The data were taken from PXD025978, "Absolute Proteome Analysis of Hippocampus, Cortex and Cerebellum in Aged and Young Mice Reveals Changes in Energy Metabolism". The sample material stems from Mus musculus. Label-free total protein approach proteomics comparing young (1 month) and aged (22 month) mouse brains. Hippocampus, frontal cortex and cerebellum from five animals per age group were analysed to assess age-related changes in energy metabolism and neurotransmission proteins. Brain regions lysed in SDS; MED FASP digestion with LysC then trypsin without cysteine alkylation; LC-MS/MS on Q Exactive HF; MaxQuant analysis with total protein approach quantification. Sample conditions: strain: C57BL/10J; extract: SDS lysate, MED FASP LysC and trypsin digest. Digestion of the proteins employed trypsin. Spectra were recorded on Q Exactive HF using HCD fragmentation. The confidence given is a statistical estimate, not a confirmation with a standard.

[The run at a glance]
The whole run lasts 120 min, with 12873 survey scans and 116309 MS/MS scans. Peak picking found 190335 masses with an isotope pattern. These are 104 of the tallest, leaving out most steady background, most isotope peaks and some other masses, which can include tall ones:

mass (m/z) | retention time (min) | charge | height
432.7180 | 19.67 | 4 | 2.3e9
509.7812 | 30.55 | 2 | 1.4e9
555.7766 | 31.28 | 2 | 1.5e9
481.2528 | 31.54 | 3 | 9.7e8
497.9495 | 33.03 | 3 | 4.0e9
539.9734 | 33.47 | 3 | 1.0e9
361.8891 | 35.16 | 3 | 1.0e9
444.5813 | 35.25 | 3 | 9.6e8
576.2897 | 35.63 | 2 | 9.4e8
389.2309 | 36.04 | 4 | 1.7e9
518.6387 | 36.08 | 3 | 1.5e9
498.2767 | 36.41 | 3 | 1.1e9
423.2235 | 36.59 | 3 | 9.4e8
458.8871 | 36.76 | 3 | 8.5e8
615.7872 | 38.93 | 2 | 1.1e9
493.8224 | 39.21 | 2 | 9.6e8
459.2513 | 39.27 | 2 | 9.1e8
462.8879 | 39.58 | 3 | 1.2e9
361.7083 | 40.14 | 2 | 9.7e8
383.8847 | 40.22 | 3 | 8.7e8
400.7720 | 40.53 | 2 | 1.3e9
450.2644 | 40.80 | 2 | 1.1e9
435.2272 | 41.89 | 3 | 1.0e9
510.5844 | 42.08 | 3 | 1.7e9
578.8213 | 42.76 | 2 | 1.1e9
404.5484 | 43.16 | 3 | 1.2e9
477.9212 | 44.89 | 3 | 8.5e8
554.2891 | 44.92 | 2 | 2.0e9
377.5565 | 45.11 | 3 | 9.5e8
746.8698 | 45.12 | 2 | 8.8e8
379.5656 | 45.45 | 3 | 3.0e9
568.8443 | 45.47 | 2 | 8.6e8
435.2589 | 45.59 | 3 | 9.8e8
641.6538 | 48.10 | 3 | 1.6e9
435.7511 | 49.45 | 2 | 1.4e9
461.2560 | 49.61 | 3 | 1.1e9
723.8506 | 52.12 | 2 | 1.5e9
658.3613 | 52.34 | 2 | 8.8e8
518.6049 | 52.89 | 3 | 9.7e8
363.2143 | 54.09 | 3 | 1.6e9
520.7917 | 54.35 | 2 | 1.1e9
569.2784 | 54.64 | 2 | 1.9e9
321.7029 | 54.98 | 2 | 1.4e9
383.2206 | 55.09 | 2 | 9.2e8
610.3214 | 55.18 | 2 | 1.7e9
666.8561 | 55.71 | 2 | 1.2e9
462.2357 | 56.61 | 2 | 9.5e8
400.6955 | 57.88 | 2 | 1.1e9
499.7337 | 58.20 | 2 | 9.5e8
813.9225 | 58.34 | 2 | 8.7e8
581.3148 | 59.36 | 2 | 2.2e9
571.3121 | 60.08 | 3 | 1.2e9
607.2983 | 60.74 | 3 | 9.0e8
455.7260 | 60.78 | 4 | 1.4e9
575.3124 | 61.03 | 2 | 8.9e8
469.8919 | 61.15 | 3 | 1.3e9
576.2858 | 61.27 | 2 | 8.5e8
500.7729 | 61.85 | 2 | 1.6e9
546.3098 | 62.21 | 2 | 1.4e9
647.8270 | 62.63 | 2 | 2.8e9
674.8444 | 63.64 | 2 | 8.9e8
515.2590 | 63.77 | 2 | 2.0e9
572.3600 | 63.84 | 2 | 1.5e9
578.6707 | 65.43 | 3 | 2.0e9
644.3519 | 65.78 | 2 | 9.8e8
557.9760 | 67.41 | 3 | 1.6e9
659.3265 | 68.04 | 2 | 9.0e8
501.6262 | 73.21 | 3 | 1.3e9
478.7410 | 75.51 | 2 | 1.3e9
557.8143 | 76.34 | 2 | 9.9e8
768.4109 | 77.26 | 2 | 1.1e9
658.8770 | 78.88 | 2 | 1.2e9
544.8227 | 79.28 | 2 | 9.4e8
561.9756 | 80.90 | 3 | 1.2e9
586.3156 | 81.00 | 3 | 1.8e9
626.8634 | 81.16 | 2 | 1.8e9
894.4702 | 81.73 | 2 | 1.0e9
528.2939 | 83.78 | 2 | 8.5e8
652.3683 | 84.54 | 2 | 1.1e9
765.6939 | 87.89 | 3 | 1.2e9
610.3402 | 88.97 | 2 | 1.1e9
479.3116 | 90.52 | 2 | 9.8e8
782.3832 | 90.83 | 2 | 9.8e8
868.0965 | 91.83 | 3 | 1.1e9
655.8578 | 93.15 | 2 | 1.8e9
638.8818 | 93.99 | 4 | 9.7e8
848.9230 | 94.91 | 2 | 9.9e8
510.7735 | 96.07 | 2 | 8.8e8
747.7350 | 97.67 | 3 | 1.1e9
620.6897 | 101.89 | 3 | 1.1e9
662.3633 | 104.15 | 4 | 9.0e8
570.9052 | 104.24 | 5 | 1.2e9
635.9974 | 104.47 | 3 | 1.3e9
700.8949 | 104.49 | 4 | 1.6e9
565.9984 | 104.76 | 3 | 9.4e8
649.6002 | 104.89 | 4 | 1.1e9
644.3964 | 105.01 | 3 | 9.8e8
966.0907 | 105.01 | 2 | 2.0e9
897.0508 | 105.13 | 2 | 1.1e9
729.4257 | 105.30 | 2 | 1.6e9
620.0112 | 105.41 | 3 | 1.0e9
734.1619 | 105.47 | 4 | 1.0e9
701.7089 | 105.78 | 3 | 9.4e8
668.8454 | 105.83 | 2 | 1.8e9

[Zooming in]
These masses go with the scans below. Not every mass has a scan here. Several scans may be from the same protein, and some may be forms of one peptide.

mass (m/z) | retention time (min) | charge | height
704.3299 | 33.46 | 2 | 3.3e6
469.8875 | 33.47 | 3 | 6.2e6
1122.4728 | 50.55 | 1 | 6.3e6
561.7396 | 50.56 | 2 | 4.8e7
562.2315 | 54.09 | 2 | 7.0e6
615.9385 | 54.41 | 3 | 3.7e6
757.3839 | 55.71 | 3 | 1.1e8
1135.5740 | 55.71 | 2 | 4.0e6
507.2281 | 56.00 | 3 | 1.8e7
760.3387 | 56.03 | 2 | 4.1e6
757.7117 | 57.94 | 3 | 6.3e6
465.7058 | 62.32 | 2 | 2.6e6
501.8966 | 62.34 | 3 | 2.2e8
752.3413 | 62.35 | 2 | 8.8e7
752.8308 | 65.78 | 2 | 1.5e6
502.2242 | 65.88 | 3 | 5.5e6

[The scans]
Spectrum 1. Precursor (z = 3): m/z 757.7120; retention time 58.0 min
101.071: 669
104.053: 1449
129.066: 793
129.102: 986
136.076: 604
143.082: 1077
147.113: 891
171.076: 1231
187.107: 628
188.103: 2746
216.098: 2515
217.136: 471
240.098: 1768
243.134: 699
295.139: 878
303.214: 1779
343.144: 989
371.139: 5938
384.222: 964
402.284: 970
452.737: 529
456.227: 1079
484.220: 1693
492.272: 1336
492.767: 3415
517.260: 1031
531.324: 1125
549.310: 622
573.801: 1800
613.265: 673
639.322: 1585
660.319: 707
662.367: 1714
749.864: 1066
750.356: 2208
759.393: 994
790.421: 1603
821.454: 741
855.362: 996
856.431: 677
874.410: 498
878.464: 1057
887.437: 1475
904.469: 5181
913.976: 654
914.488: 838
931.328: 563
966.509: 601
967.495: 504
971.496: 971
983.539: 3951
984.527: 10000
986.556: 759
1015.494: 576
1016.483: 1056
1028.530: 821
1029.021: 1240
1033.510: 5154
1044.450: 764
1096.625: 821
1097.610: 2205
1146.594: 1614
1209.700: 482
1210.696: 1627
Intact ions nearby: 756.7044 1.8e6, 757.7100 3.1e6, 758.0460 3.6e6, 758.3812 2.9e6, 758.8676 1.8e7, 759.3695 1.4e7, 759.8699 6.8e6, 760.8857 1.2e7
Ion assignments:
immonium Q: 101.07
y(1)-H2O: 129.10
y(1): 147.11
a(2): 188.10
b(2): 216.10
y(2): 303.21
y(8)(2+): 492.77
y(9)(2+): 549.31
y(14)(2+): 821.45
y(15)(2+): 878.46
y(16)(2+): 913.98
b(9)-NH3: 931.33
y(8)-NH3: 967.50
y(17)(2+): 971.50
y(8): 984.53
y(18)(2+): 1028.53
y(9): 1097.61
y(10): 1210.70
Candidate: NTNDANSCQIIIPQNQVN[Deamidated]RK - moderate; NTNDANSCQIIIPQN[Deamidated]QVNRK - very weak
Protein: Rab GDP dissociation inhibitor alpha (Gdi1, P50396) (or a close relative)

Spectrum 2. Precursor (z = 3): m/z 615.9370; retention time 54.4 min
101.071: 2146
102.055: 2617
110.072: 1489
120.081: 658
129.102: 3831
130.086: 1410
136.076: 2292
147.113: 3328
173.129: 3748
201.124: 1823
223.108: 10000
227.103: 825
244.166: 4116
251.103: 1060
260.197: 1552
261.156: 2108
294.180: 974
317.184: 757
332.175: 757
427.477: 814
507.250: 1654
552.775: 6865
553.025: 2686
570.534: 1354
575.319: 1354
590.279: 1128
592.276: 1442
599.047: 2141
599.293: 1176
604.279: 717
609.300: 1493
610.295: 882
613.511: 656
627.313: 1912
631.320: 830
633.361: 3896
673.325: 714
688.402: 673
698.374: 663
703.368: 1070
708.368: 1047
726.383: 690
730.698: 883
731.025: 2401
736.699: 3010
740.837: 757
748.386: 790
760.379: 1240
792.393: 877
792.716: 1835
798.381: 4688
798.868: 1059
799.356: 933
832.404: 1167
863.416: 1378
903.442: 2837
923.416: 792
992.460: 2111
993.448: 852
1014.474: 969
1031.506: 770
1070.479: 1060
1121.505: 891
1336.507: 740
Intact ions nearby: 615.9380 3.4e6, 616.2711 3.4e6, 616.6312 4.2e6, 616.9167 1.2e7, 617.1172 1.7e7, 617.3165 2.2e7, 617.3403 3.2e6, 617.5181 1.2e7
Ion assignments:
immonium E: 102.06
immonium H: 110.07
immonium F: 120.08
y(1)-H2O: 129.10
y(1)-NH3: 130.09
immonium Y: 136.08
y(1): 147.11
a(2): 223.11
b(2): 251.10
y(2): 260.20
y(5): 592.28
y(10)(2+): 604.28
y(13)(2+): 740.84
y(8): 923.42
y(9): 1070.48
Candidate: SYDATTHFETTCNDIK - very strong
Protein: Rab GDP dissociation inhibitor alpha (Gdi1, P50396)

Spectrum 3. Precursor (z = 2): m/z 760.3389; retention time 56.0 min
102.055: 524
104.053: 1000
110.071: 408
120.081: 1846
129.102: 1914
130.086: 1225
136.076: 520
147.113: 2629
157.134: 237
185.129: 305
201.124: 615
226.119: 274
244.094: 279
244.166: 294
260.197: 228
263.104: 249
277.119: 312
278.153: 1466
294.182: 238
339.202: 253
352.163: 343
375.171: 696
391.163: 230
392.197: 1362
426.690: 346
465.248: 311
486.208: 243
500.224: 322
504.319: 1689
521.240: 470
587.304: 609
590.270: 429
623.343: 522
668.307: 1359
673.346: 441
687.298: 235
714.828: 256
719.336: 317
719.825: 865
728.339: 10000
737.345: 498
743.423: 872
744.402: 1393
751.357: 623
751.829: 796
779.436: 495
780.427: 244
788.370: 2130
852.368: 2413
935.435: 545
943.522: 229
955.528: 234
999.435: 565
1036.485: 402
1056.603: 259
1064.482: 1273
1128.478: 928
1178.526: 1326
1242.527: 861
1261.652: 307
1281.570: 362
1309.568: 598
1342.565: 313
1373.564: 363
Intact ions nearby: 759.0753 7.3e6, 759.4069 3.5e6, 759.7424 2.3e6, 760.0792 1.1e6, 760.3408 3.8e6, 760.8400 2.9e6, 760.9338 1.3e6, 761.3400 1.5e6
Ion assignments:
immonium E: 102.06
immonium M: 104.05
immonium F: 120.08
y(1)-H2O: 129.10
y(1)-NH3: 130.09
y(1): 147.11
y(2): 278.15
y(3)-NH3: 375.17
internal-FEN: 391.16
y(3): 392.20
b(8)(2+): 426.69
b(9)(2+): 500.22
y(4): 521.24
b(6): 590.27
y(5): 668.31
b(7)-CH4SO: 673.35
b(7)-H2O: 719.34
p-CH4SO(2+): 728.34
b(7): 737.35
p-NH3(2+): 751.83
b(8)-CH4SO: 788.37
b(8): 852.37
b(9)-CH4SO: 935.44
b(9): 999.44
b(10)-CH4SO: 1064.48
b(10): 1128.48
b(11)-CH4SO: 1178.53
b(11): 1242.53
b(12)-CH4SO: 1309.57
b(12): 1373.56
Candidate: RM[Oxidation]AGSAFDFENMK - very strong
Protein: Rab GDP dissociation inhibitor alpha (Gdi1, P50396)

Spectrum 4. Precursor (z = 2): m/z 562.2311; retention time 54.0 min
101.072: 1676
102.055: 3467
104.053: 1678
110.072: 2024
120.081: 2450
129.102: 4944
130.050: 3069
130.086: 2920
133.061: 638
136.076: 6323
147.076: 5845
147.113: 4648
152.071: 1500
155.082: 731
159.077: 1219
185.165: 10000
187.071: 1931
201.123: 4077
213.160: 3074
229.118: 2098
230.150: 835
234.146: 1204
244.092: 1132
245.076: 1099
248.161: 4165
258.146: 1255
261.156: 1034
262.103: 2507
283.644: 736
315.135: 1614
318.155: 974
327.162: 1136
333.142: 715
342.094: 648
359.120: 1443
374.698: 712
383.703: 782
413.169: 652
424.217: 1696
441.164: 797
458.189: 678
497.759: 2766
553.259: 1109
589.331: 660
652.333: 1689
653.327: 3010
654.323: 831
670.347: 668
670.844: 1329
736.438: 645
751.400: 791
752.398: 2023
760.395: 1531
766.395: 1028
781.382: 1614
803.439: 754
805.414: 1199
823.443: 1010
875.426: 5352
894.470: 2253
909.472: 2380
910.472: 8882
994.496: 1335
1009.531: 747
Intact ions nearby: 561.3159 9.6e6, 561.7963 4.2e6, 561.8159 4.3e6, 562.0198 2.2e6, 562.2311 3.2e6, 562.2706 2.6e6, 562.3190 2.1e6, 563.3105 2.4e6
Ion assignments:
a(1): 101.07
immonium E: 102.06
immonium F: 120.08
y(1)-NH3: 130.05
y(1): 147.08
b(2): 244.09
y(2)-NH3: 245.08
y(2): 262.10
y(3): 333.14
b(3)-NH3: 342.09
b(3): 359.12
b(4)-NH3: 441.16
b(4): 458.19
Candidate: QN[Deamidated]DVFGEADQ - very strong
Protein: Rab GDP dissociation inhibitor alpha (Gdi1, P50396)

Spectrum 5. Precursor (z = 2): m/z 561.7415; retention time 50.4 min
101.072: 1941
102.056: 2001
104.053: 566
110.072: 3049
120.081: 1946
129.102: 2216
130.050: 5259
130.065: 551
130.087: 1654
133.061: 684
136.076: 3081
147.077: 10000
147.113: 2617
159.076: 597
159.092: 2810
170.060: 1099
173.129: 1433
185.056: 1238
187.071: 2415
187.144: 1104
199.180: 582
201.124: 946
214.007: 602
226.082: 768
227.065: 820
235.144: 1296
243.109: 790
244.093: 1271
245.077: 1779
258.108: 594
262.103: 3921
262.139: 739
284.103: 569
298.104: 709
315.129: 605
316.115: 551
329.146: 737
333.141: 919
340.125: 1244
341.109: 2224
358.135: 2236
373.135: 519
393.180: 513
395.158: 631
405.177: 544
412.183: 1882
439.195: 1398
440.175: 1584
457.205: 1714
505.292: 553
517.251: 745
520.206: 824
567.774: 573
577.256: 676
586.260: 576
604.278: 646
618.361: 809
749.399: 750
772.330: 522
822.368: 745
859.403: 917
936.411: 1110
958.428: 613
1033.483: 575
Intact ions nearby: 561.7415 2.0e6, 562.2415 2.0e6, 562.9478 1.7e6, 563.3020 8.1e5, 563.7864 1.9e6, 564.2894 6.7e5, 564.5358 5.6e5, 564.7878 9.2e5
Against scan 4, the neutral mass is about 0.98 Da lighter. Shared peaks include scan 4's y(1), y(2) and y(3). Moved by the same mass: scan 4's b(2) to 243.11, b(3) to 358.14, b(4) to 457.21.
Ion assignments:
a(1): 101.07
immonium E: 102.06
immonium F: 120.08
y(1)-NH3: 130.05
y(1): 147.08
internal-GE-CO: 159.08
internal-GE: 187.07
b(2)-NH3: 226.08
b(2): 243.11
y(2)-H2O: 244.09
y(2)-NH3: 245.08
internal-GEA: 258.11
y(2): 262.10
y(3)-H2O: 315.13
y(3)-NH3: 316.12
internal-NDV: 329.15
y(3): 333.14
b(3)-H2O: 340.13
b(3)-NH3: 341.11
b(3): 358.14
internal-GEAD: 373.14
internal-FGEA: 405.18
b(4)-H2O: 439.20
b(4)-NH3: 440.18
b(4): 457.21
b(5)-H2O: 586.26
b(5): 604.28
b(7)-H2O: 772.33
Candidate: QNDVFGEADQ - very strong
Protein: Rab GDP dissociation inhibitor alpha (Gdi1, P50396)

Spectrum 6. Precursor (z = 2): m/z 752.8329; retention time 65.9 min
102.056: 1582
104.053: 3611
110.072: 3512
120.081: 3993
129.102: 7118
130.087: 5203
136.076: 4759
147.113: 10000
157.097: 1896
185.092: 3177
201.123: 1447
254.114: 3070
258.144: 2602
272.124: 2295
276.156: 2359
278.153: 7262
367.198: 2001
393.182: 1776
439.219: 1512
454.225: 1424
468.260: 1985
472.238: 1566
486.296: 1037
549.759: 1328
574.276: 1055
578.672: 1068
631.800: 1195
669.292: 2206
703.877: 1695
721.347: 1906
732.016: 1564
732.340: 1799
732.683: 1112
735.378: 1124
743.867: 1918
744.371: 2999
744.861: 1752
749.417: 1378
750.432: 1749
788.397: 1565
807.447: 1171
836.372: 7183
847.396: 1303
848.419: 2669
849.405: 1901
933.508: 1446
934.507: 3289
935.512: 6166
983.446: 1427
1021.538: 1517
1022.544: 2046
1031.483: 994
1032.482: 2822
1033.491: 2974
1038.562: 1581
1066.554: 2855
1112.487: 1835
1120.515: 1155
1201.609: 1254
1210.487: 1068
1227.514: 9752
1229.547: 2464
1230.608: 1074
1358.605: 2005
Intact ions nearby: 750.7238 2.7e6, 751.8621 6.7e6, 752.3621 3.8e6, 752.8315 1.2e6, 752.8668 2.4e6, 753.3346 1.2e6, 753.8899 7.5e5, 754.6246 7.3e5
Relative to scan 3, the neutral mass is about 15.01 Da lighter. The peaks in common include scan 3's y(1) and y(2). Moved by the same mass: scan 3's b(11) to 1227.51.
Ion assignments:
immonium E: 102.06
immonium M: 104.05
immonium F: 120.08
y(1)-H2O: 129.10
y(1)-NH3: 130.09
y(1): 147.11
y(2): 278.15
y(3): 393.18
b(6): 574.28
y(5): 669.29
b(7): 721.35
b(8): 836.37
b(9): 983.45
b(10): 1112.49
b(11)-NH3: 1210.49
b(11): 1227.51
Candidate: RMAGSAFDFEN[Deamidated]MK - very strong
Protein: Rab GDP dissociation inhibitor alpha (Gdi1, P50396)

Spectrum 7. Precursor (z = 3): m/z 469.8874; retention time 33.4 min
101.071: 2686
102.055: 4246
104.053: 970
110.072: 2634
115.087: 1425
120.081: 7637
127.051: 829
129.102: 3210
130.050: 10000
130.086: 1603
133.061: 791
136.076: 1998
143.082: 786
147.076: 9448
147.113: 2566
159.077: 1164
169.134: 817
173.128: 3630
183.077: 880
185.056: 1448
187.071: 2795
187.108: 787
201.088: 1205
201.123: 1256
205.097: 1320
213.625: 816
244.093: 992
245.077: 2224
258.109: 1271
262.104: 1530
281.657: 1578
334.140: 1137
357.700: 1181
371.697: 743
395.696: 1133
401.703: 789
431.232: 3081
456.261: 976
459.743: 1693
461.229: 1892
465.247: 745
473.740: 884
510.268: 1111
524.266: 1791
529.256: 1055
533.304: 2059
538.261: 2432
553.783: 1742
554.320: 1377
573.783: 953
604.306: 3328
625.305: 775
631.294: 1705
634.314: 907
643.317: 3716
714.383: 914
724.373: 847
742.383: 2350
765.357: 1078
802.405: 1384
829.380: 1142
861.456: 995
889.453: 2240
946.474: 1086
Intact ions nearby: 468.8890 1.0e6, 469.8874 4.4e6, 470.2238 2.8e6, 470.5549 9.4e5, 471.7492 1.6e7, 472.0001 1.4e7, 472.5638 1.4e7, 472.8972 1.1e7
Against scan 4, the neutral mass is about 284.19 Da heavier. Shared peaks include scan 4's y(1) and y(2). Shifted by that mass: that scan's b(3) to 643.32 (b(5) here), b(4) to 742.38 (b(6) here).
Ion assignments:
immonium Q: 101.07
immonium E: 102.06
immonium F: 120.08
y(1)-NH3: 130.05
y(1): 147.08
internal-GE-CO: 159.08
internal-EA-H2O: 183.08
internal-GE: 187.07
internal-EA: 201.09
internal-FG: 205.10
y(2)-H2O: 244.09
y(2)-NH3: 245.08
internal-GEA: 258.11
y(2): 262.10
internal-FGE: 334.14
b(6)(2+): 371.70
b(8)(2+): 473.74
b(9)-H2O(2+): 529.26
b(9)(2+): 538.26
b(10)(2+): 573.78
b(5)-H2O: 625.31
b(11)(2+): 631.29
b(5): 643.32
b(6)-H2O: 724.37
b(6): 742.38
a(7): 861.46
b(7): 889.45
b(8): 946.47
Candidate: RKQN[Deamidated]DVFGEADQ - strong
Protein: Rab GDP dissociation inhibitor alpha (Gdi1, P50396)

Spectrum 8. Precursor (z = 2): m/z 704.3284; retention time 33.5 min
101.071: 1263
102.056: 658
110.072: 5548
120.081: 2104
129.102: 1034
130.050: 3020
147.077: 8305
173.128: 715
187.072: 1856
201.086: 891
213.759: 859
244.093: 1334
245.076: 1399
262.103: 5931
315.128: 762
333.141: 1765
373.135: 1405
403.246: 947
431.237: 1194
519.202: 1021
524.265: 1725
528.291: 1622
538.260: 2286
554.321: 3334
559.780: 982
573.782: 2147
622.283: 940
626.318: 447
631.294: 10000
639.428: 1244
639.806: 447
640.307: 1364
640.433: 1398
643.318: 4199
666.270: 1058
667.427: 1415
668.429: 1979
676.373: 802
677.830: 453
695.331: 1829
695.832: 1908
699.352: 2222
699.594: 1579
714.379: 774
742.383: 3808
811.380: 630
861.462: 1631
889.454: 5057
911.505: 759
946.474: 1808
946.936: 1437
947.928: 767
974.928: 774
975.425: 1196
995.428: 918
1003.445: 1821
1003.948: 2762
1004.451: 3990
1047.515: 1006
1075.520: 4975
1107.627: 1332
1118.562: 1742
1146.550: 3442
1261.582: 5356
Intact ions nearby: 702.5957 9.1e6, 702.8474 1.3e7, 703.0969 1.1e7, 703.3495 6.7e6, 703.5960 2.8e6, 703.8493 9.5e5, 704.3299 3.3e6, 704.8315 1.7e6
The same neutral mass as scan 7, in a different charge state and at about the same time. Recurring here: scan 7's b(6), b(7), b(8), b(9)(2+), b(10)(2+), b(11)(2+), y(1) and y(2).
Ion assignments:
immonium Q: 101.07
immonium E: 102.06
immonium F: 120.08
y(1)-NH3: 130.05
y(1): 147.08
internal-GE: 187.07
internal-EA: 201.09
y(2)-H2O: 244.09
y(2)-NH3: 245.08
y(2): 262.10
y(3)-H2O: 315.13
y(3): 333.14
internal-GEAD: 373.14
y(5): 519.20
b(4): 528.29
b(9)(2+): 538.26
b(10)(2+): 573.78
b(11)-H2O(2+): 622.28
b(11)(2+): 631.29
b(5): 643.32
y(6): 666.27
p-H2O(2+): 695.33
p-H2O(2+) iso1: 695.83
b(6): 742.38
a(7): 861.46
b(7): 889.45
b(8): 946.47
a(9): 1047.52
b(9): 1075.52
a(10): 1118.56
b(10): 1146.55
b(11): 1261.58
Candidate: RKQN[Deamidated]DVFGEADQ - strong
Protein: Rab GDP dissociation inhibitor alpha (Gdi1, P50396)

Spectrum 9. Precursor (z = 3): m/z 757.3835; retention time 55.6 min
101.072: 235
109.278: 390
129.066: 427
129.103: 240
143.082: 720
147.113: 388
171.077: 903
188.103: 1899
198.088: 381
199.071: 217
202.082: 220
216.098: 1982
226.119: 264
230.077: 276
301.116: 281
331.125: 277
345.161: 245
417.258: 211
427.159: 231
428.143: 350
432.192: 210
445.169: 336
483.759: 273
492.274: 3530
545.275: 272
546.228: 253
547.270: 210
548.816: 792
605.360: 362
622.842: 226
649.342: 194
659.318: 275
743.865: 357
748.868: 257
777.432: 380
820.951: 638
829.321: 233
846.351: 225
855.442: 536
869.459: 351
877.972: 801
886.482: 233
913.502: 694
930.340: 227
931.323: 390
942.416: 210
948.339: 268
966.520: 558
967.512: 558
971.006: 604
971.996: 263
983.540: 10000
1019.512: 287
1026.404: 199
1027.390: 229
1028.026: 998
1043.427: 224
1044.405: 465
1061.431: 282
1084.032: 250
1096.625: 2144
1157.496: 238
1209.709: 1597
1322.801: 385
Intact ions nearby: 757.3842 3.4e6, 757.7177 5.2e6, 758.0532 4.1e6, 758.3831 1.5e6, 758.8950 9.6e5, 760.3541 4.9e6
Ion assignments:
immonium Q: 101.07
y(1)-H2O: 129.10
y(1): 147.11
a(2): 188.10
b(2)-H2O: 198.09
b(2)-NH3: 199.07
internal-NS: 202.08
b(2): 216.10
internal-PQ: 226.12
internal-ND: 230.08
internal-NDA: 301.12
internal-TND: 331.13
internal-CQI: 345.16
y(3): 417.26
b(4)-H2O: 427.16
b(4)-NH3: 428.14
internal-SCQI: 432.19
b(4): 445.17
y(8)-NH3(2+): 483.76
y(8)(2+): 492.27
y(9)(2+): 548.82
y(10)(2+): 605.36
y(13)(2+): 777.43
y(14)(2+): 820.95
y(7)-NH3: 869.46
y(15)(2+): 877.97
y(7): 886.48
b(9)-H2O: 930.34
b(9)-NH3: 931.32
y(8)-NH3: 966.52
y(17)(2+): 971.01
y(8): 983.54
y(18)-NH3(2+): 1019.51
y(18)(2+): 1028.03
b(10)-H2O: 1043.43
b(10)-NH3: 1044.41
b(10): 1061.43
y(9): 1096.63
b(11)-NH3: 1157.50
y(10): 1209.71
y(11): 1322.80
Candidate: NTNDANSCQIIIPQNQVNRK - very strong
Protein: Rab GDP dissociation inhibitor alpha (Gdi1, P50396) (or a close relative)

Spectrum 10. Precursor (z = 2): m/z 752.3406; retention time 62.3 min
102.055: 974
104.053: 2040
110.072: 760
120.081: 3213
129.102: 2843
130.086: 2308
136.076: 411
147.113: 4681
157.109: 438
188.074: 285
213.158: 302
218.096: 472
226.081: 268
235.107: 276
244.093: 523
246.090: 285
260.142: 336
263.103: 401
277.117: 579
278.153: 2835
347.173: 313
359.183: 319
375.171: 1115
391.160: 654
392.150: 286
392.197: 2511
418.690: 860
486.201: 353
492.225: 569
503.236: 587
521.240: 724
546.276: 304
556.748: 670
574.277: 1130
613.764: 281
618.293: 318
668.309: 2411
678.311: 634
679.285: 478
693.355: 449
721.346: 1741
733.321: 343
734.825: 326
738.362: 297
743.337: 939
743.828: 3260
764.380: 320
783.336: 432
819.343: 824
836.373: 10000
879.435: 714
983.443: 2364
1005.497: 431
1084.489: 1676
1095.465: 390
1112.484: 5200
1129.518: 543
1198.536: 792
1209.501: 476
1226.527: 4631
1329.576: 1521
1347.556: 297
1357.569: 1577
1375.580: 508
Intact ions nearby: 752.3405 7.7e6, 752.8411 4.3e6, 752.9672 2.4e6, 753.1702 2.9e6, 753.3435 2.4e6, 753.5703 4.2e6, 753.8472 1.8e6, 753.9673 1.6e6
Against scan 6, this peptide measures about 0.98 Da lighter. Shared peaks include scan 6's b(6), b(7), b(8), b(9), b(10), y(1) and y(2). Moved by the same mass: scan 6's b(11) to 1226.53, y(3) to 392.20, y(5) to 668.31.
Ion assignments:
immonium E: 102.06
immonium M: 104.05
immonium F: 120.08
y(1)-H2O: 129.10
y(1)-NH3: 130.09
y(1): 147.11
internal-NM-CO: 218.10
internal-EN-H2O: 226.08
internal-FD-CO: 235.11
internal-EN: 244.09
internal-NM: 246.09
y(2)-H2O: 260.14
internal-FD: 263.10
internal-FE: 277.12
y(2): 278.15
b(3): 359.18
y(3)-NH3: 375.17
internal-FEN: 391.16
y(3): 392.20
b(8)(2+): 418.69
b(9)(2+): 492.23
b(5): 503.24
y(4): 521.24
b(10)(2+): 556.75
b(6): 574.28
b(11)(2+): 613.76
y(5): 668.31
b(12)(2+): 679.29
a(7): 693.36
b(7): 721.35
p-H2O(2+): 743.34
p-NH3(2+): 743.83
y(6): 783.34
b(8)-NH3: 819.34
b(8): 836.37
b(9): 983.44
a(10): 1084.49
b(10)-NH3: 1095.47
b(10): 1112.48
a(11): 1198.54
b(11)-NH3: 1209.50
b(11): 1226.53
a(12): 1329.58
b(12): 1357.57
Candidate: RMAGSAFDFENMK - very strong
Protein: Rab GDP dissociation inhibitor alpha (Gdi1, P50396)

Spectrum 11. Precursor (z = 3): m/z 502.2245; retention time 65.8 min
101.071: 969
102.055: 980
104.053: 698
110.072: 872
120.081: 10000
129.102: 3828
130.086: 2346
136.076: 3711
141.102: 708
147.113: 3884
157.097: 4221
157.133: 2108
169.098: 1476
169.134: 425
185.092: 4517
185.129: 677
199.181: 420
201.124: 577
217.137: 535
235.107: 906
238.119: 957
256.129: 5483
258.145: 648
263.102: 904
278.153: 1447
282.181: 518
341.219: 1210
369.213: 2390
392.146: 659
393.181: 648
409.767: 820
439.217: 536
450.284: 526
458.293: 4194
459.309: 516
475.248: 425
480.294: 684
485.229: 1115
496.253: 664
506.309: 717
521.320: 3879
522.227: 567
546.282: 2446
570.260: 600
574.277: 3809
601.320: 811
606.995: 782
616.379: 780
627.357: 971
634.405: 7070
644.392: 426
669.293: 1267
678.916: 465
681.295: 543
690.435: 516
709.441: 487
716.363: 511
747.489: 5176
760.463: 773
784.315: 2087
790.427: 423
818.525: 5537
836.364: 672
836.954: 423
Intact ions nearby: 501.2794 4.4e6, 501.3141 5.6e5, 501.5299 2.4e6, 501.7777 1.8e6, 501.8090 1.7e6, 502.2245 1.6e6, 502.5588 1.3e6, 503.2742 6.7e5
The same neutral mass as scan 6, in a different charge state and at about the same time. Recurring here: that scan's b(6), b(8), y(1), y(2), y(3) and y(5).
Ion assignments:
immonium E: 102.06
immonium M: 104.05
immonium F: 120.08
y(1)-H2O: 129.10
y(1)-NH3: 130.09
y(1): 147.11
y(2): 278.15
internal-DFE: 392.15
y(3): 393.18
b(5)-H2O: 485.23
y(4): 522.23
a(6): 546.28
b(6): 574.28
y(5): 669.29
y(6): 784.32
b(8): 836.36
Candidate: RMAGSAFDFEN[Deamidated]MK - very strong
Protein: Rab GDP dissociation inhibitor alpha (Gdi1, P50396)

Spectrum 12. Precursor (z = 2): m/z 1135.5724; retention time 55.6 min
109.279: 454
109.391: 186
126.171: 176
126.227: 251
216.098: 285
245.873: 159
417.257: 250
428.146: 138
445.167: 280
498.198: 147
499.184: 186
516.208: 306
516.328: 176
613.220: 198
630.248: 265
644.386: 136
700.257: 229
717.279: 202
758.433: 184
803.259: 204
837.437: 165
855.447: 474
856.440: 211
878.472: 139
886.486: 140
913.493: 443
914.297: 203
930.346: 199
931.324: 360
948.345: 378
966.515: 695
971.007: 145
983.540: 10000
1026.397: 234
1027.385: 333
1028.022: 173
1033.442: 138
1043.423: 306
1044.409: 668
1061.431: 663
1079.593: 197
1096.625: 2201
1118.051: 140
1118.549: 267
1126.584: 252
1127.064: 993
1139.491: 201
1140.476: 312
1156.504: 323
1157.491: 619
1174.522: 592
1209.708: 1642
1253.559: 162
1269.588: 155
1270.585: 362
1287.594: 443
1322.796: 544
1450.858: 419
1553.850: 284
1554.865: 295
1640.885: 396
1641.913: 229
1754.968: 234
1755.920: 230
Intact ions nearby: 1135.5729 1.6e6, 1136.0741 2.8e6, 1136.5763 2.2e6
Same neutral mass as scan 9, in a different charge state and at about the same time. Shared peaks include that scan's y(3), y(7), y(8), y(9), y(10), y(11), y(17)(2+) and y(18)(2+).
Ion assignments:
b(2): 216.10
y(3): 417.26
b(4)-NH3: 428.15
b(4): 445.17
b(5)-H2O: 498.20
b(5)-NH3: 499.18
b(5): 516.21
y(4): 516.33
b(6)-NH3: 613.22
b(6): 630.25
y(5): 644.39
b(7)-NH3: 700.26
b(7): 717.28
y(6): 758.43
b(8)-NH3: 803.26
y(7): 886.49
y(16)(2+): 913.49
b(9)-H2O: 930.35
b(9)-NH3: 931.32
b(9): 948.35
y(8)-NH3: 966.52
y(17)(2+): 971.01
y(8): 983.54
y(18)(2+): 1028.02
a(10): 1033.44
b(10)-H2O: 1043.42
b(10)-NH3: 1044.41
b(10): 1061.43
y(9)-NH3: 1079.59
y(9): 1096.63
p-H2O(2+): 1126.58
p-NH3(2+): 1127.06
b(11)-H2O: 1156.50
b(11)-NH3: 1157.49
b(11): 1174.52
y(10): 1209.71
b(12)-H2O: 1269.59
b(12)-NH3: 1270.59
b(12): 1287.59
y(11): 1322.80
y(12): 1450.86
y(13): 1553.85
y(13) iso1: 1554.87
y(14): 1640.89
y(15): 1754.97
Candidate: NTNDANSCQIIIPQNQVNRK - very strong
Protein: Rab GDP dissociation inhibitor alpha (Gdi1, P50396) (or a close relative)

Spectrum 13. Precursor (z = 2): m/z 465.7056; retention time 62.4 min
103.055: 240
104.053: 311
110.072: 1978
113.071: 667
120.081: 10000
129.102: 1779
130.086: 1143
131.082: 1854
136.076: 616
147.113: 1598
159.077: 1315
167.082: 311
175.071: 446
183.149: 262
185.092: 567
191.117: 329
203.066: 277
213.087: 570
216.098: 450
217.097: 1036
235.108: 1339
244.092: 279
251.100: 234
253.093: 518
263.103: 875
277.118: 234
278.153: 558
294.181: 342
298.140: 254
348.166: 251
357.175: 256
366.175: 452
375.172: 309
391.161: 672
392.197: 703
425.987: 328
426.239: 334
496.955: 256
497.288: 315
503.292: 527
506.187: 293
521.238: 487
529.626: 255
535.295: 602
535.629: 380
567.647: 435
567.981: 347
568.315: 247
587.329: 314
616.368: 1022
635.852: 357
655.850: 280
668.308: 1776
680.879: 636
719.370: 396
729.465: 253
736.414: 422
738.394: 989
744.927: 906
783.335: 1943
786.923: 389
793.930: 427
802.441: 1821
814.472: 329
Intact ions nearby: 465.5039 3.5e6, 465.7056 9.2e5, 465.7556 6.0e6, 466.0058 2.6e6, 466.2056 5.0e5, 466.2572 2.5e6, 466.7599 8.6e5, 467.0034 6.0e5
Relative to scan 10, the neutral mass is about 573.27 Da lighter. The two peak together, so the shorter may have broken off the longer in the ion source. The peaks in common include that scan's y(1), y(2), y(3), y(4), y(5) and y(6). Moved by the same mass: that scan's b(8) to 263.10 (b(2) here).
Ion assignments:
immonium M: 104.05
immonium F: 120.08
y(1)-H2O: 129.10
y(1)-NH3: 130.09
y(1): 147.11
internal-EN-CO: 216.10
a(2): 235.11
internal-EN: 244.09
b(2): 263.10
internal-FE: 277.12
y(2): 278.15
y(3)-NH3: 375.17
internal-FEN: 391.16
y(3): 392.20
internal-DFEN: 506.19
y(4): 521.24
y(5): 668.31
y(6): 783.34
Candidate: FDFENMK - very strong
Protein: Rab GDP dissociation inhibitor alpha (Gdi1, P50396)

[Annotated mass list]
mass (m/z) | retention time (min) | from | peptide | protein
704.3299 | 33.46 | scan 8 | RKQN[Deamidated]DVFGEADQ | Gdi1
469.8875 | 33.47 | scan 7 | RKQN[Deamidated]DVFGEADQ | Gdi1
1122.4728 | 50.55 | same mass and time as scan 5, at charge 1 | QNDVFGEADQ | Gdi1
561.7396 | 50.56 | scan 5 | QNDVFGEADQ | Gdi1
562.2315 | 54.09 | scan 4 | QN[Deamidated]DVFGEADQ | Gdi1
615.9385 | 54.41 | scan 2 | SYDATTHFETTCNDIK | Gdi1
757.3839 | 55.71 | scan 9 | NTNDANSCQIIIPQNQVNRK | Gdi1 (or a close relative)
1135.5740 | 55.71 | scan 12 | NTNDANSCQIIIPQNQVNRK | Gdi1 (or a close relative)
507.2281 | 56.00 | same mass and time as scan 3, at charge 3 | RM[Oxidation]AGSAFDFENMK | Gdi1
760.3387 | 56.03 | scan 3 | RM[Oxidation]AGSAFDFENMK | Gdi1
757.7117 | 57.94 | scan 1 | NTNDANSCQIIIPQNQVN[Deamidated]RK (site uncertain) | Gdi1 (or a close relative)
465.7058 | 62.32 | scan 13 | FDFENMK | Gdi1
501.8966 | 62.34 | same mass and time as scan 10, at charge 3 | RMAGSAFDFENMK | Gdi1
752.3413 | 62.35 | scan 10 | RMAGSAFDFENMK | Gdi1
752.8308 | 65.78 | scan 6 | RMAGSAFDFEN[Deamidated]MK | Gdi1
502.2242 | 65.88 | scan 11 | RMAGSAFDFEN[Deamidated]MK | Gdi1

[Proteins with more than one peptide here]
- Scans 1, 2, 3, 4, 5, 6, 7, 8, 9, 10, 11, 12 and 13: 6 peptides of Rab GDP dissociation inhibitor alpha (Gdi1, P50396). These scans cover residues 310-329, 403-418 and 423-447 of its 447 residues. 1 of the peptides could also come from a close relative.